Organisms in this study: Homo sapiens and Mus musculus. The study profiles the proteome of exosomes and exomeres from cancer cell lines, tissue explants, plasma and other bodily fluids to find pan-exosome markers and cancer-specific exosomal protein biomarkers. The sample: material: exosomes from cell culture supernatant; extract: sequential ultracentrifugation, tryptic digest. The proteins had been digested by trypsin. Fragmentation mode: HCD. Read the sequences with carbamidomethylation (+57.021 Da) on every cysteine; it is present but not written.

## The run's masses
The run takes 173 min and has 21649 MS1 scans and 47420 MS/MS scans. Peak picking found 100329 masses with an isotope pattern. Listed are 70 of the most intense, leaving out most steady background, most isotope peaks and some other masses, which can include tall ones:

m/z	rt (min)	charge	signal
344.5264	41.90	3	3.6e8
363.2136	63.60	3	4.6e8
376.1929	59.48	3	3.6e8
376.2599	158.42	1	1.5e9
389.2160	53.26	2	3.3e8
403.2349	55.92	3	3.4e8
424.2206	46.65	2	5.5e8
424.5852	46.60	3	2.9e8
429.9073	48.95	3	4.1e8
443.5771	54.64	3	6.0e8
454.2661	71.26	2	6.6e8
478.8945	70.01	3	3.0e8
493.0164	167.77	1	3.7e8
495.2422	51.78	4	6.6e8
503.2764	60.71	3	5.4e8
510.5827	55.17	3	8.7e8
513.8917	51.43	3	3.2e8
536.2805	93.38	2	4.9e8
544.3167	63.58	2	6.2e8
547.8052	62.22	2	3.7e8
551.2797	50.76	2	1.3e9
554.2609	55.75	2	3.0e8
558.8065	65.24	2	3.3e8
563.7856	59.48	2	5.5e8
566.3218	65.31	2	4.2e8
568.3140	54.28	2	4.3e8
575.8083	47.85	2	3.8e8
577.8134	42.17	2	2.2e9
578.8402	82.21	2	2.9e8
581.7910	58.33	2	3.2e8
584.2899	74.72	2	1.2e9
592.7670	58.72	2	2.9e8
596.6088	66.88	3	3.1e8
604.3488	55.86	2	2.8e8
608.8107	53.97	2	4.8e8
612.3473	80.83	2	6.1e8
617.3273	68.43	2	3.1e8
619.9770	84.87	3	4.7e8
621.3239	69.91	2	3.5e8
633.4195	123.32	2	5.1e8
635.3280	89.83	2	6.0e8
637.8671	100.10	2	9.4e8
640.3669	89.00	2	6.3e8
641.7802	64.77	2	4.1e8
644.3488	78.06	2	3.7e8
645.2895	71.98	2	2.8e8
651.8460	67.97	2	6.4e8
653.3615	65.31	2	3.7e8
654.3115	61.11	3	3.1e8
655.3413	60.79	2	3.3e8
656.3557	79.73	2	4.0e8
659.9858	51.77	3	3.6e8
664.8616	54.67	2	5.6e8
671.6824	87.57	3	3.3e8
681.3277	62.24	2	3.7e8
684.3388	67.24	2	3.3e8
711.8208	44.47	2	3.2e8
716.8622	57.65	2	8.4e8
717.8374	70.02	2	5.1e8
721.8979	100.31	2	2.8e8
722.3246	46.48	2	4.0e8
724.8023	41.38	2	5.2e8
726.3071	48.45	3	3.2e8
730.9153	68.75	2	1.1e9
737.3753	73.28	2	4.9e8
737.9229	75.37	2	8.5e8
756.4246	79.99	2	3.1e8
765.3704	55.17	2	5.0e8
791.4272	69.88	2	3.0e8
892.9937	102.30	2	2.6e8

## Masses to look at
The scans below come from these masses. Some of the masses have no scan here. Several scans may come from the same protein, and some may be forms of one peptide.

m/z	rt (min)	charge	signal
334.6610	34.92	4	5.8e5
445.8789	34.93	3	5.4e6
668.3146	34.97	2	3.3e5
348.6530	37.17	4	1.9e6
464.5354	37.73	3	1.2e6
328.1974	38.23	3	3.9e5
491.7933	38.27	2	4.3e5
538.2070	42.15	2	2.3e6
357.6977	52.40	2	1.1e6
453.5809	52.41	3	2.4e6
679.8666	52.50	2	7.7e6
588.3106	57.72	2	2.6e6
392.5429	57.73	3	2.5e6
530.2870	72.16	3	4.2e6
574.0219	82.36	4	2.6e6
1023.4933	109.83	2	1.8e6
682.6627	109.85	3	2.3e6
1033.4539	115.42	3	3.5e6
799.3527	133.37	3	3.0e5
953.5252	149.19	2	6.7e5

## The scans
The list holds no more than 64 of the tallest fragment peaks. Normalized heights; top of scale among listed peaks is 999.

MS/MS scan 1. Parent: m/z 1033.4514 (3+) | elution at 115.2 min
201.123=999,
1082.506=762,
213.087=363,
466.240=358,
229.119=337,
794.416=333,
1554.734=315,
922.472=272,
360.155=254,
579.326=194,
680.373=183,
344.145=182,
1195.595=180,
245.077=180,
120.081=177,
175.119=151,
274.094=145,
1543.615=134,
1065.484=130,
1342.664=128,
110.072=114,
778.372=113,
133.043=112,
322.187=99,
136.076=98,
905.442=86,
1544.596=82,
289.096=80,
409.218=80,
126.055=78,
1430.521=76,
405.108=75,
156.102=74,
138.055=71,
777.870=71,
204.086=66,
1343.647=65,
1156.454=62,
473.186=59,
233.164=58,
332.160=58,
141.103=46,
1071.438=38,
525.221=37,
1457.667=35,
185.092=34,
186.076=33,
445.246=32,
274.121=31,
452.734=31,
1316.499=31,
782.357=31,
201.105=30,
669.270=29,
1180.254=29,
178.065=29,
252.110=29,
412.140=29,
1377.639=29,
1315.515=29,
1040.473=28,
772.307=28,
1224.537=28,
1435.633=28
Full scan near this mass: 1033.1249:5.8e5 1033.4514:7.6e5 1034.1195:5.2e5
Peak annotations: imm H at 110.072; imm F at 120.081; imm C(cam) at 133.043; y_1 at 175.119; int(PD-CO) at 185.092; a_2 at 201.123; int(PD) at 213.087; b_2 at 229.119; int(DE) at 245.077; int(HN) at 252.110; int(CL) at 274.121; int(CQ) at 289.096; y_2 at 322.187; b_3 at 344.145; int(PDF) at 360.155; int(DEC) at 405.108; y_3 at 409.218; int(HNC) at 412.140; y_8-H2O^2+ at 452.734; y_4 at 466.240; b_4 at 473.186; int(IHNC) at 525.221; y_5 at 579.326; y_6 at 680.373; b_13^2+ at 772.307; y_13^2+ at 777.870; y_13^2+ isotope at 778.372; y_7 at 794.416; y_8-NH3 at 905.442; y_8 at 922.472; y_9-NH3 at 1065.484; y_9 at 1082.506; b_10 at 1156.454; y_10 at 1195.595; y_11 at 1342.664; b_12 at 1430.521; y_12 at 1457.667; b_13 at 1543.615; y_13 at 1554.734
Peptide matches:
- DIDECESGIHNCLPDFICQNTLGSFR picked at isotope +1 (confidence 0.80)
- DIDECESGIHN[+0.9840]CLPDFICQNTLGSFR (confidence 0.05)
From: Fibulin-1 (FBLN1, P23142)

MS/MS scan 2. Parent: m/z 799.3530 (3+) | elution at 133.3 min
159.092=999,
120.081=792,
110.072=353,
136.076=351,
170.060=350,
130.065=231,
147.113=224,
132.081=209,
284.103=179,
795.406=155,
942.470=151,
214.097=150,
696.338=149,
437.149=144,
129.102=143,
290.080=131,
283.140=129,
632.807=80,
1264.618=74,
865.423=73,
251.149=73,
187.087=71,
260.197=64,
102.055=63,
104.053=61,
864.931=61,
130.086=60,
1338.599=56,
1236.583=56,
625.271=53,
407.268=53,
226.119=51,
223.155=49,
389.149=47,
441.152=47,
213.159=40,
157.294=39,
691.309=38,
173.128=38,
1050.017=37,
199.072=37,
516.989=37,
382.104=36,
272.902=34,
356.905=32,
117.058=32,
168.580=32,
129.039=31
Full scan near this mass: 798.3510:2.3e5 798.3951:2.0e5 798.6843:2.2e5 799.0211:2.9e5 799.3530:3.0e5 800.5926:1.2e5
Peak annotations: imm E at 102.055; imm M at 104.053; imm H at 110.072; imm F at 120.081; y_1-H2O at 129.102; y_1-NH3 at 130.086; imm Y at 136.076; y_1 at 147.113; imm W at 159.092; int(HL-CO) at 223.155; int(HL) at 251.149; y_2 at 260.197; b_2-NH3 at 284.103; int(EC) at 290.080; int(VCE) at 389.149; y_3 at 407.268; int(CEF) at 437.149; y_5 at 696.338; y_6 at 795.406; y_7 at 942.470; y_9 at 1236.583
Peptide matches:
- WNDTECHLTMYFVCEFIK picked at isotope +3 (confidence 0.90)
From: Collectin-10 (COLEC10, Q9Y6Z7)

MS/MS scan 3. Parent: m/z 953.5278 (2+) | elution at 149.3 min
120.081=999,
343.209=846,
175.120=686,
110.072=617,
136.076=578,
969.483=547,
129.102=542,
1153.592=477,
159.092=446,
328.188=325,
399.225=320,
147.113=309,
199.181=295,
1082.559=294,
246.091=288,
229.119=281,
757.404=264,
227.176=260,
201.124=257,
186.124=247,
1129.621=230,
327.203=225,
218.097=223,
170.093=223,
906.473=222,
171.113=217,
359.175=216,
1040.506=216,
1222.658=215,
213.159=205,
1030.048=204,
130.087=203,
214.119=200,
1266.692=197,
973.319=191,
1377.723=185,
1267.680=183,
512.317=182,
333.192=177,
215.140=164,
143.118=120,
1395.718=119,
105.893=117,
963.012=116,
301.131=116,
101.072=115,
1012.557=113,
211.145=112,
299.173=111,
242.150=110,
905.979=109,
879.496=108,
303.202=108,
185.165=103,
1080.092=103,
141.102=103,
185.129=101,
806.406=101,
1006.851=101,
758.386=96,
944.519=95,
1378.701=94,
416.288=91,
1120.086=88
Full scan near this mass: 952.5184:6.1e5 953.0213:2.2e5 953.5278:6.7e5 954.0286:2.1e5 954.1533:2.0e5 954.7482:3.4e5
Peak annotations: imm Q at 101.072; imm W at 159.092; y_1 at 175.120; a_2 at 201.124; b_2 at 229.119; b_3 at 328.188; y_3 at 343.209; b_4 at 399.225; b_5 at 512.317; y_6 at 757.404; p-H2O^2+ at 944.519; y_8 at 969.483; y_9 at 1082.559; y_10 at 1153.592; y_11 at 1266.692; y_12-NH3 at 1377.723
Peptide matches:
- DLVALQLALPDWLDPAR (confidence 0.99)
From: RAS guanyl-releasing protein 2 (RASGRP2, Q7LDG7)

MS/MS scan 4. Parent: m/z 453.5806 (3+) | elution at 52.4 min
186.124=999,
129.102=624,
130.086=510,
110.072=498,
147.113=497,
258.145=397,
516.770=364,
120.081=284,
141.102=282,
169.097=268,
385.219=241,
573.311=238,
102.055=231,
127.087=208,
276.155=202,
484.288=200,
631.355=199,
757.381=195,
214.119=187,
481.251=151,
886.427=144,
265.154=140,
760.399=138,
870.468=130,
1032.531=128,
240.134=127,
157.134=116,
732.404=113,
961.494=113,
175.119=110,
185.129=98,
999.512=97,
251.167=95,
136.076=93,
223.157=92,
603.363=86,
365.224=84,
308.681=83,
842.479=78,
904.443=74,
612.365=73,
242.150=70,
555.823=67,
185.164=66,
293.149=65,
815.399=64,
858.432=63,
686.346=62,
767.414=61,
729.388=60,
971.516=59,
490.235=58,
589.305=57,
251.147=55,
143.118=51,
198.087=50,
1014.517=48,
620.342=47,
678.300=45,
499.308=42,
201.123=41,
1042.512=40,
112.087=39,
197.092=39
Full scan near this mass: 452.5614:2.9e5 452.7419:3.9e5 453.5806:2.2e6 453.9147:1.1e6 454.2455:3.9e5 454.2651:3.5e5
Peak annotations: imm E at 102.055; imm R-NH3 at 112.087; y_1-H2O at 129.102; y_1-NH3 at 130.086; y_1 at 147.113; a_2 at 186.124; b_2-NH3 at 197.092; b_2 at 214.119; int(IAG) at 242.150; y_2-H2O at 258.145; y_2 at 276.155; y_8^2+ at 481.251; y_9^2+ at 516.770; y_10^2+ at 573.311; y_8 at 961.494; y_9-H2O at 1014.517; y_9 at 1032.531
Peptide matches:
- NVIAGIRETEEK (confidence 0.90)
From: Collectin-10 (COLEC10, Q9Y6Z7)

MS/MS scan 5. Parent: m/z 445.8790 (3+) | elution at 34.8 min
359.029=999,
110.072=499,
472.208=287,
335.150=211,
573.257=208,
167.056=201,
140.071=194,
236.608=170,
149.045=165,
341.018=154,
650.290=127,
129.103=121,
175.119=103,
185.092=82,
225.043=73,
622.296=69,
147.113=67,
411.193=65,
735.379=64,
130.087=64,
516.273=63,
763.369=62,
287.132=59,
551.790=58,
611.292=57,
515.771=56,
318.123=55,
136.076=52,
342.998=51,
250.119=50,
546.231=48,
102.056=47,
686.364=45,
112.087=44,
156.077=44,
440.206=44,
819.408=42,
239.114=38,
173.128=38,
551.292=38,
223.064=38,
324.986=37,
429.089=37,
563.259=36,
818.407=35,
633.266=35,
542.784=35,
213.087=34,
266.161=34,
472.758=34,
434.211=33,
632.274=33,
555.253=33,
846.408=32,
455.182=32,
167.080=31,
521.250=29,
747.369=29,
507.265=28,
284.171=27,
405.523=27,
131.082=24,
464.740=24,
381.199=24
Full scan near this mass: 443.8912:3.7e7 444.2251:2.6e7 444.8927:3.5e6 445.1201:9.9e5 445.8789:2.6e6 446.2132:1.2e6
Peak annotations: imm E at 102.056; imm H at 110.072; imm R-NH3 at 112.087; imm Y at 136.076; y_1 at 175.119; y_3^2+ at 236.608; int(TH) at 239.114; a_2 at 250.119; y_4^2+ at 287.132; y_2-NH3 at 318.123; y_2 at 335.150; b_3 at 434.211; p-NH3^3+ at 440.206; y_3-NH3 at 455.182; y_3 at 472.208; y_8-NH3^2+ at 521.250; b_4-NH3 at 546.231; b_4 at 563.259; y_4 at 573.257; y_9^2+ at 611.292; a_5 at 622.296; b_5-H2O at 632.274; b_5-NH3 at 633.266; b_5 at 650.290; a_6 at 735.379; b_6 at 763.369; b_7-H2O at 846.408
Peptide matches:
- NYRESLTHCR (confidence 0.99)
From: Collectin-10 (COLEC10, Q9Y6Z7)

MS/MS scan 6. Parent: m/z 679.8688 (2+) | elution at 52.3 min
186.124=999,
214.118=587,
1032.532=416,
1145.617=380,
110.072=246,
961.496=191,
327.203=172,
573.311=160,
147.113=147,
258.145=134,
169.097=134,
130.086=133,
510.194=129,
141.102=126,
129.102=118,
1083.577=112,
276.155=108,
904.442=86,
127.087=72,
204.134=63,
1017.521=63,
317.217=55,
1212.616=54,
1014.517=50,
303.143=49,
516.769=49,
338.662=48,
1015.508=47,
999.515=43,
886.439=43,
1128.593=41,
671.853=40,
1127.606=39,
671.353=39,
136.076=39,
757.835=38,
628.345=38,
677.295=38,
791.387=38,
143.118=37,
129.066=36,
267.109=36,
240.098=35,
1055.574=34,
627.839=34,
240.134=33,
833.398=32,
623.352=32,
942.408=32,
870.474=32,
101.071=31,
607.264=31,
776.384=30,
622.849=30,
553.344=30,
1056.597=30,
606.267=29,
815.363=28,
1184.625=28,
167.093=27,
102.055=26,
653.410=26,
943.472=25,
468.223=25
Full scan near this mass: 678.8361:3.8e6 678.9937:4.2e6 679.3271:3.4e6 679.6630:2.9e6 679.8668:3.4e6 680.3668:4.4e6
Same neutral mass as scan 4, in a different charge state and at about the same time. The peaks in common include scan 4's b_2, y_1, y_2, y_8, y_9, y_9^2+ and y_10^2+.
Peak annotations: int(AG-CO) at 101.071; imm E at 102.055; int(AG) at 129.066; y_1-H2O at 129.102; y_1-NH3 at 130.086; y_1 at 147.113; a_2 at 186.124; b_2 at 214.118; y_2-H2O at 258.145; y_2 at 276.155; b_3 at 327.203; y_9^2+ at 516.769; y_10^2+ at 573.311; y_11^2+ at 622.849; y_11^2+ isotope at 623.352; p-NH3^2+ at 671.353; p-NH3^2+ isotope at 671.853; y_6 at 791.387; y_8 at 961.496; y_9-H2O at 1014.517; y_9-NH3 at 1015.508; y_9 at 1032.532; b_10 at 1083.577; y_10-H2O at 1127.606; y_10-NH3 at 1128.593; y_10 at 1145.617; a_11 at 1184.625; b_11 at 1212.616
Peptide matches:
- NVIAGIRETEEK (confidence 0.99)
From: Collectin-10 (COLEC10, Q9Y6Z7)

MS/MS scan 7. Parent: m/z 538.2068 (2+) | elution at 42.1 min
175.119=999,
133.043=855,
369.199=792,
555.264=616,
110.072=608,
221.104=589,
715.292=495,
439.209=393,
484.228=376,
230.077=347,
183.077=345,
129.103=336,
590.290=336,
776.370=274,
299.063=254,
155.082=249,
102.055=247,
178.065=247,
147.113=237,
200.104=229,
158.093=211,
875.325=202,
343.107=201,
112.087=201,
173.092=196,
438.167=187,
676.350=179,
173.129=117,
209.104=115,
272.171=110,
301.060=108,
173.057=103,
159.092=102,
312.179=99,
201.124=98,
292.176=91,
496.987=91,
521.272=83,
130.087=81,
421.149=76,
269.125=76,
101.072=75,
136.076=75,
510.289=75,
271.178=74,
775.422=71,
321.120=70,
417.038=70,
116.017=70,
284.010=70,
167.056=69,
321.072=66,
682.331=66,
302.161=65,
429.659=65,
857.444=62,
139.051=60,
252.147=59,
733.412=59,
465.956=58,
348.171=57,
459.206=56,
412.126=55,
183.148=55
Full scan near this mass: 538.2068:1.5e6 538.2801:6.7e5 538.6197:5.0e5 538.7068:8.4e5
Peak annotations: a_1 at 102.055; imm H at 110.072; imm R-NH3 at 112.087; imm C(cam) at 133.043; y_1-NH3 at 158.093; int(DG) at 173.057; a_2 at 173.092; y_1 at 175.119; b_2-H2O at 183.077; y_2 at 312.179; b_3-H2O at 343.107; y_3 at 369.199; y_7^2+ at 438.167; y_4 at 484.228; y_5 at 555.264; y_6 at 715.292; y_7 at 875.325
Peptide matches:
- EACCADGHR (confidence 0.99)
From: Fibulin-1 (FBLN1, P23142)

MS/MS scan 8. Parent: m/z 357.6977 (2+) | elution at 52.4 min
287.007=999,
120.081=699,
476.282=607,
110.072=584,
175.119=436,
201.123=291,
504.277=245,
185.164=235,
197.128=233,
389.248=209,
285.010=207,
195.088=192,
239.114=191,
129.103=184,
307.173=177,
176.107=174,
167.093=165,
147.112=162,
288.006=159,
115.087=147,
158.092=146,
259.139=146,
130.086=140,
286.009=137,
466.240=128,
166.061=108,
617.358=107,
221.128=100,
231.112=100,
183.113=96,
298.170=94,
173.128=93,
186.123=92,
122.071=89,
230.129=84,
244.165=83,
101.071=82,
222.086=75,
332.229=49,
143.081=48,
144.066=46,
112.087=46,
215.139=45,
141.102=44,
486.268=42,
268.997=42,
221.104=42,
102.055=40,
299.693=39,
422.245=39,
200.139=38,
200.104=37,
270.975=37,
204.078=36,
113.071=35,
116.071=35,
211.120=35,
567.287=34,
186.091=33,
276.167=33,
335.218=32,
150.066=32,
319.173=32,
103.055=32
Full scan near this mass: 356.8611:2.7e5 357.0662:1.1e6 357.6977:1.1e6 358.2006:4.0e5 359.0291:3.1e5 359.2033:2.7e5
Peak annotations: -
Peptide matches: no peptide assigned

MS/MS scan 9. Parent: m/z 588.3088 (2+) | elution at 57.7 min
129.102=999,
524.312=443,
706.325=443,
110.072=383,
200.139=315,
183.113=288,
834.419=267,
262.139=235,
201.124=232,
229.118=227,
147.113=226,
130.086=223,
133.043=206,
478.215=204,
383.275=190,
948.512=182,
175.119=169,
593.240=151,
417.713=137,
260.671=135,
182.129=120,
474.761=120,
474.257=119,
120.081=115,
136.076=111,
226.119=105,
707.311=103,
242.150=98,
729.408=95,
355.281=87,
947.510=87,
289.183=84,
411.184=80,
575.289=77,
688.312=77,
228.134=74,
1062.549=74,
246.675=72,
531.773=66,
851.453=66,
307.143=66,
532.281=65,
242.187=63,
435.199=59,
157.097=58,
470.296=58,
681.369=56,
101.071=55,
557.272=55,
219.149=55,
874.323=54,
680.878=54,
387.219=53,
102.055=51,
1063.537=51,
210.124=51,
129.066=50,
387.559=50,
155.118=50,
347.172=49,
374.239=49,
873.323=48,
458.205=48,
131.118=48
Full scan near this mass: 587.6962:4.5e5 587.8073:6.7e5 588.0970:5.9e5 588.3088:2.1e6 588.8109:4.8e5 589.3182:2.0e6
Peak annotations: imm E at 102.055; y_1-H2O at 129.102; y_1-NH3 at 130.086; y_1 at 147.113; a_2 at 201.124; b_2 at 229.118; y_2 at 262.139; y_7^2+ at 417.713; b_4 at 470.296; y_8^2+ at 474.257; y_8^2+ isotope at 474.761; y_4 at 478.215; y_9^2+ at 531.773; y_5 at 593.240; y_6-H2O at 688.312; y_6 at 706.325; y_7 at 834.419; y_8 at 947.510
Peptide matches:
- LDIKLDSEDK (confidence 0.99)
From: Elongation factor 2 (EEF2, P13639)

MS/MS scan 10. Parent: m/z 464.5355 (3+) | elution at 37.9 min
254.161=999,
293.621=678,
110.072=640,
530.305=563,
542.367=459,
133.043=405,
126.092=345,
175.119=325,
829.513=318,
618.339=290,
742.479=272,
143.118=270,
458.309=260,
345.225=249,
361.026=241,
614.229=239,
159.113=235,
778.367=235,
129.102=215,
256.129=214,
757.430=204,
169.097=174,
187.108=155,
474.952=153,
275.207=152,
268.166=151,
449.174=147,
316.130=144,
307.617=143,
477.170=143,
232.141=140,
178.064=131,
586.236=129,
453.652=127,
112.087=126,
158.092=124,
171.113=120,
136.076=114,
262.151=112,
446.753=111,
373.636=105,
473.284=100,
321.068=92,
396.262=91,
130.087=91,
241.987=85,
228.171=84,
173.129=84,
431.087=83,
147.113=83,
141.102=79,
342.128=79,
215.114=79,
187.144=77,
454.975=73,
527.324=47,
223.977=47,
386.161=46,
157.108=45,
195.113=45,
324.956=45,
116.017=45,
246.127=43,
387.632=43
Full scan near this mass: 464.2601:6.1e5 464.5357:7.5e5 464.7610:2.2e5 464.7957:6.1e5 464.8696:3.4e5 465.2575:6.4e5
Peak annotations: imm H at 110.072; imm R-NH3 at 112.087; imm C(cam) at 133.043; y_1-H2O at 157.108; y_1-NH3 at 158.092; y_1 at 175.119; y_2-NH3 at 215.114; y_2 at 232.141; b_4^2+ at 307.617; y_3 at 345.225; b_5^2+ at 387.632; a_3 at 449.174; y_4 at 458.309; b_3 at 477.170; a_4 at 586.236; b_4 at 614.229; y_5 at 618.339; y_6 at 778.367
Peptide matches:
- RCCHCCLLGR (confidence 0.99)
From: Fibulin-1 (FBLN1, P23142)

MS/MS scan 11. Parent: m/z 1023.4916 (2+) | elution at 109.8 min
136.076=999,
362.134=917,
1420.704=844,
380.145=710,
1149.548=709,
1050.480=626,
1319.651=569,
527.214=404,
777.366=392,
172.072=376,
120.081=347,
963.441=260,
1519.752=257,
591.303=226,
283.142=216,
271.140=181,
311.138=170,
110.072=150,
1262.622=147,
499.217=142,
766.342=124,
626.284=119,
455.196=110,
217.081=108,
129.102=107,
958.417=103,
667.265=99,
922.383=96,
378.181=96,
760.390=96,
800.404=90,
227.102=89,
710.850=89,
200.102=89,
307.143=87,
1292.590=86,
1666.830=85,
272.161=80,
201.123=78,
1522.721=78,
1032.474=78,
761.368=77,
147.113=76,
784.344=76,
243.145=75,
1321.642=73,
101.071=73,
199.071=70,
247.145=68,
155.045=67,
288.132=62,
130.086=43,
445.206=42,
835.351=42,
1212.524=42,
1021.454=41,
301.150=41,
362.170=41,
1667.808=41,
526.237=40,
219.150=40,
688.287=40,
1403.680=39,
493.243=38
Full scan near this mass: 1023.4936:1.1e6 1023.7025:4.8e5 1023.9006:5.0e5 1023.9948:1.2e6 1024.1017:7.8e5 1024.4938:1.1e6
Peak annotations: imm F at 120.081; y_1-H2O at 129.102; y_1-NH3 at 130.086; imm Y at 136.076; y_1 at 147.113; b_2-H2O at 199.071; int(VT) at 201.123; b_2 at 217.081; int(FV-CO) at 219.150; int(FV) at 247.145; int(TGI) at 272.161; int(YF-CO) at 283.142; int(YF) at 311.138; b_3-H2O at 362.134; b_3 at 380.145; a_4 at 499.217; b_4 at 527.214; y_5 at 591.303; b_5 at 626.284; y_13^2+ at 710.850; y_14^2+ at 760.390; b_7-H2O at 766.342; y_7 at 777.366; b_7 at 784.344; y_8 at 963.441; y_9-H2O at 1032.474; y_9 at 1050.480; y_10 at 1149.548; y_11 at 1262.622; y_12 at 1319.651; y_13-NH3 at 1403.680; y_13 at 1420.704; y_14 at 1519.752; y_15 at 1666.830
Peptide matches:
- DTYFVTGIVSWGEGCARK (confidence 0.99)
From: Coagulation factor X (F10, P00742)

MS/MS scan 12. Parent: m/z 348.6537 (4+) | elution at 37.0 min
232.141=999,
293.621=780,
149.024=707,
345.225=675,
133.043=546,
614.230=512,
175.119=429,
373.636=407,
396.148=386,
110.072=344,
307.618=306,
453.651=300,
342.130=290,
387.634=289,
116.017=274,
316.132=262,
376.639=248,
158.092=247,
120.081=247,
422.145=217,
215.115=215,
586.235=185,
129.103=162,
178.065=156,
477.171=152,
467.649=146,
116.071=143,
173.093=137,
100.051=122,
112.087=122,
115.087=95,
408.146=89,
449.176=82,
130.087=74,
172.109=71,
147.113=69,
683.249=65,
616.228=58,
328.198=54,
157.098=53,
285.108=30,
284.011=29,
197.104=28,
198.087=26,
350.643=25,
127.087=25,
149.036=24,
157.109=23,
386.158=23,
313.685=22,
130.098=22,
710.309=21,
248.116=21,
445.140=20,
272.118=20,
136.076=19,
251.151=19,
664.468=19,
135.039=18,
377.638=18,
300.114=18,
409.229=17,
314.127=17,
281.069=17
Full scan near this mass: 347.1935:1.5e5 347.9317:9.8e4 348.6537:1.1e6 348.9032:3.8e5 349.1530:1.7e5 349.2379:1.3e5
The same neutral mass as scan 10, in a different charge state. Shared peaks include that scan's b_3, b_4, b_4^2+, b_5^2+, y_1, y_2 and y_3.
Peak annotations: imm H at 110.072; imm R-NH3 at 112.087; imm C(cam) at 133.043; y_1-H2O at 157.109; y_1-NH3 at 158.092; y_1 at 175.119; y_2-NH3 at 215.115; y_2 at 232.141; b_2-NH3 at 300.114; b_4^2+ at 307.618; y_3-NH3 at 328.198; y_3 at 345.225; b_5^2+ at 387.634; a_3 at 449.176; b_6^2+ at 467.649; b_3 at 477.171; a_4 at 586.235; b_4 at 614.230
Peptide matches:
- RCCHCCLLGR (confidence 0.99)
From: Fibulin-1 (FBLN1, P23142)

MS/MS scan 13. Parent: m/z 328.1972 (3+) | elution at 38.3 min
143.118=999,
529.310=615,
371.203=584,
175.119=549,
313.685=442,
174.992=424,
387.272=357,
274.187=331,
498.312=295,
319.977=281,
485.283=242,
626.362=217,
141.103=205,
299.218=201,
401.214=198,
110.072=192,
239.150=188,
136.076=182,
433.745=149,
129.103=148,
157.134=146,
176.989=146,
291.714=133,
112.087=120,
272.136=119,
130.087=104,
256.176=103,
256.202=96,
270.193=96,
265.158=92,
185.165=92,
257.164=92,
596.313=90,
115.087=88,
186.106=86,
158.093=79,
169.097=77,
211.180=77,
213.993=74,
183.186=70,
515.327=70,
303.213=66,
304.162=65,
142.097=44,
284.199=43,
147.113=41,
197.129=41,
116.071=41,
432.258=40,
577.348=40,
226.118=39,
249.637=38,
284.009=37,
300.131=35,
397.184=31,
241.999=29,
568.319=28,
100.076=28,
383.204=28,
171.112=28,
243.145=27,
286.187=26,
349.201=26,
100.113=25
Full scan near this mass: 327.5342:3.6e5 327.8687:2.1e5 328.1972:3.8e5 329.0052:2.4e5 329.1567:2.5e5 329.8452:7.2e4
Peak annotations: imm R-NH3 at 112.087; y_1-NH3 at 158.093; y_1 at 175.119; b_3^2+ at 186.106; b_4-NH3^2+ at 226.118; b_2-NH3 at 239.150; b_2 at 256.176; y_2-NH3 at 257.164; y_2 at 274.187; b_3 at 371.203; y_3 at 387.272; y_7-NH3^2+ at 433.745; y_4 at 515.327; a_5 at 568.319; b_5 at 596.313
Peptide matches:
- VRDPQLVR (confidence 0.99)
From: RAS guanyl-releasing protein 2 (RASGRP2, Q7LDG7)

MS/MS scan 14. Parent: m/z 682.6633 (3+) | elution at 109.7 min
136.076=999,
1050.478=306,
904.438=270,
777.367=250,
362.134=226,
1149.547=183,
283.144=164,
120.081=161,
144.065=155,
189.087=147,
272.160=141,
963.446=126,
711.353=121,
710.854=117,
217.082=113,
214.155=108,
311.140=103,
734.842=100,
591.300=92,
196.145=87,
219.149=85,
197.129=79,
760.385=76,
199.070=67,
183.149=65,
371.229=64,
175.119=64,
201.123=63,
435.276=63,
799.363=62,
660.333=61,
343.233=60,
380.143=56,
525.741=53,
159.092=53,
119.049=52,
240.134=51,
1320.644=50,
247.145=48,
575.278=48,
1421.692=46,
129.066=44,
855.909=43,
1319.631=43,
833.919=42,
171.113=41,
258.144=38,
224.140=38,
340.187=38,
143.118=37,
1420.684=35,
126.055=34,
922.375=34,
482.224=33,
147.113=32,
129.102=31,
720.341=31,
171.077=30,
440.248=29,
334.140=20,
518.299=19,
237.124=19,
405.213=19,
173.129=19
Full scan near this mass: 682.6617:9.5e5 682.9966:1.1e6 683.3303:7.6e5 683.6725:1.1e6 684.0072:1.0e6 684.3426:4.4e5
The same neutral mass as scan 11, in a different charge state and at about the same time. Recurring here: scan 11's y_7, y_8, y_9, y_10, y_12, y_13, y_13^2+ and y_14^2+.
Peak annotations: imm F at 120.081; y_1-H2O at 129.102; imm Y at 136.076; int(GI-CO) at 143.118; y_1 at 147.113; imm W at 159.092; int(GI) at 171.113; int(VT-CO) at 173.129; a_2 at 189.087; b_2-H2O at 199.070; int(VT) at 201.123; b_2 at 217.082; int(FV-CO) at 219.149; int(VTG-H2O) at 240.134; int(FV) at 247.145; int(VTG) at 258.144; int(TGI) at 272.160; int(YF-CO) at 283.144; int(YF) at 311.140; b_3-H2O at 362.134; int(VTGI) at 371.229; b_3 at 380.143; int(FVTG) at 405.213; y_8^2+ at 482.224; y_9^2+ at 525.741; y_10^2+ at 575.278; y_5 at 591.300; y_12^2+ at 660.333; y_13^2+ at 710.854; y_13^2+ isotope at 711.353; y_6 at 720.341; y_14^2+ at 760.385; y_7 at 777.367; y_15^2+ at 833.919; y_8 at 963.446; y_9 at 1050.478; y_10 at 1149.547; y_12 at 1319.631; y_12 isotope at 1320.644; y_13 at 1420.684; y_13 isotope at 1421.692
Peptide matches:
- DTYFVTGIVSWGEGCARK (confidence 0.99)
From: Coagulation factor X (F10, P00742)

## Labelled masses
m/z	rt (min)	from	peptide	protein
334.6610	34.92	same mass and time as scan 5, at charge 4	NYRESLTHCR	COLEC10
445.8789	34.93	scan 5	NYRESLTHCR	COLEC10
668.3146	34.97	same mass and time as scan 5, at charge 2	NYRESLTHCR	COLEC10
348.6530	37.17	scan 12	RCCHCCLLGR	FBLN1
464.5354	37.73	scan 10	RCCHCCLLGR	FBLN1
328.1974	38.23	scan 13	VRDPQLVR	RASGRP2
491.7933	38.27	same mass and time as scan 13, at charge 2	VRDPQLVR	RASGRP2
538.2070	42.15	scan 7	EACCADGHR	FBLN1
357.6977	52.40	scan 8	not assigned	-
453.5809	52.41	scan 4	NVIAGIRETEEK	COLEC10
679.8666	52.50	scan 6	NVIAGIRETEEK	COLEC10
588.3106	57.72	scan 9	LDIKLDSEDK	EEF2
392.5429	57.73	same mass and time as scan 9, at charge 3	LDIKLDSEDK	EEF2
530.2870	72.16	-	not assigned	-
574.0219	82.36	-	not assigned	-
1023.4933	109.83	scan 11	DTYFVTGIVSWGEGCARK	F10
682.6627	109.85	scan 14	DTYFVTGIVSWGEGCARK	F10
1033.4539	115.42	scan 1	DIDECESGIHNCLPDFICQNTLGSFR picked at isotope +1 (uncertain)	FBLN1
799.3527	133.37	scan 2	WNDTECHLTMYFVCEFIK picked at isotope +3	COLEC10
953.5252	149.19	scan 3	DLVALQLALPDWLDPAR	RASGRP2

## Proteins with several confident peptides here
- Scans 1, 7, 10 and 12: 3 peptides of Fibulin-1 (FBLN1, P23142). These scans cover residues 34-42, 108-117 and 262-287 of its 703 residues.
- Scans 2, 4, 5 and 6: 3 peptides of Collectin-10 (COLEC10, Q9Y6Z7). These scans cover residues 147-158, 168-177 and 257-274 of its 277 residues.
- Scans 3 and 13: 2 peptides of RAS guanyl-releasing protein 2 (RASGRP2, Q7LDG7). These scans cover residues 30-37 and 310-326 of its 609 residues.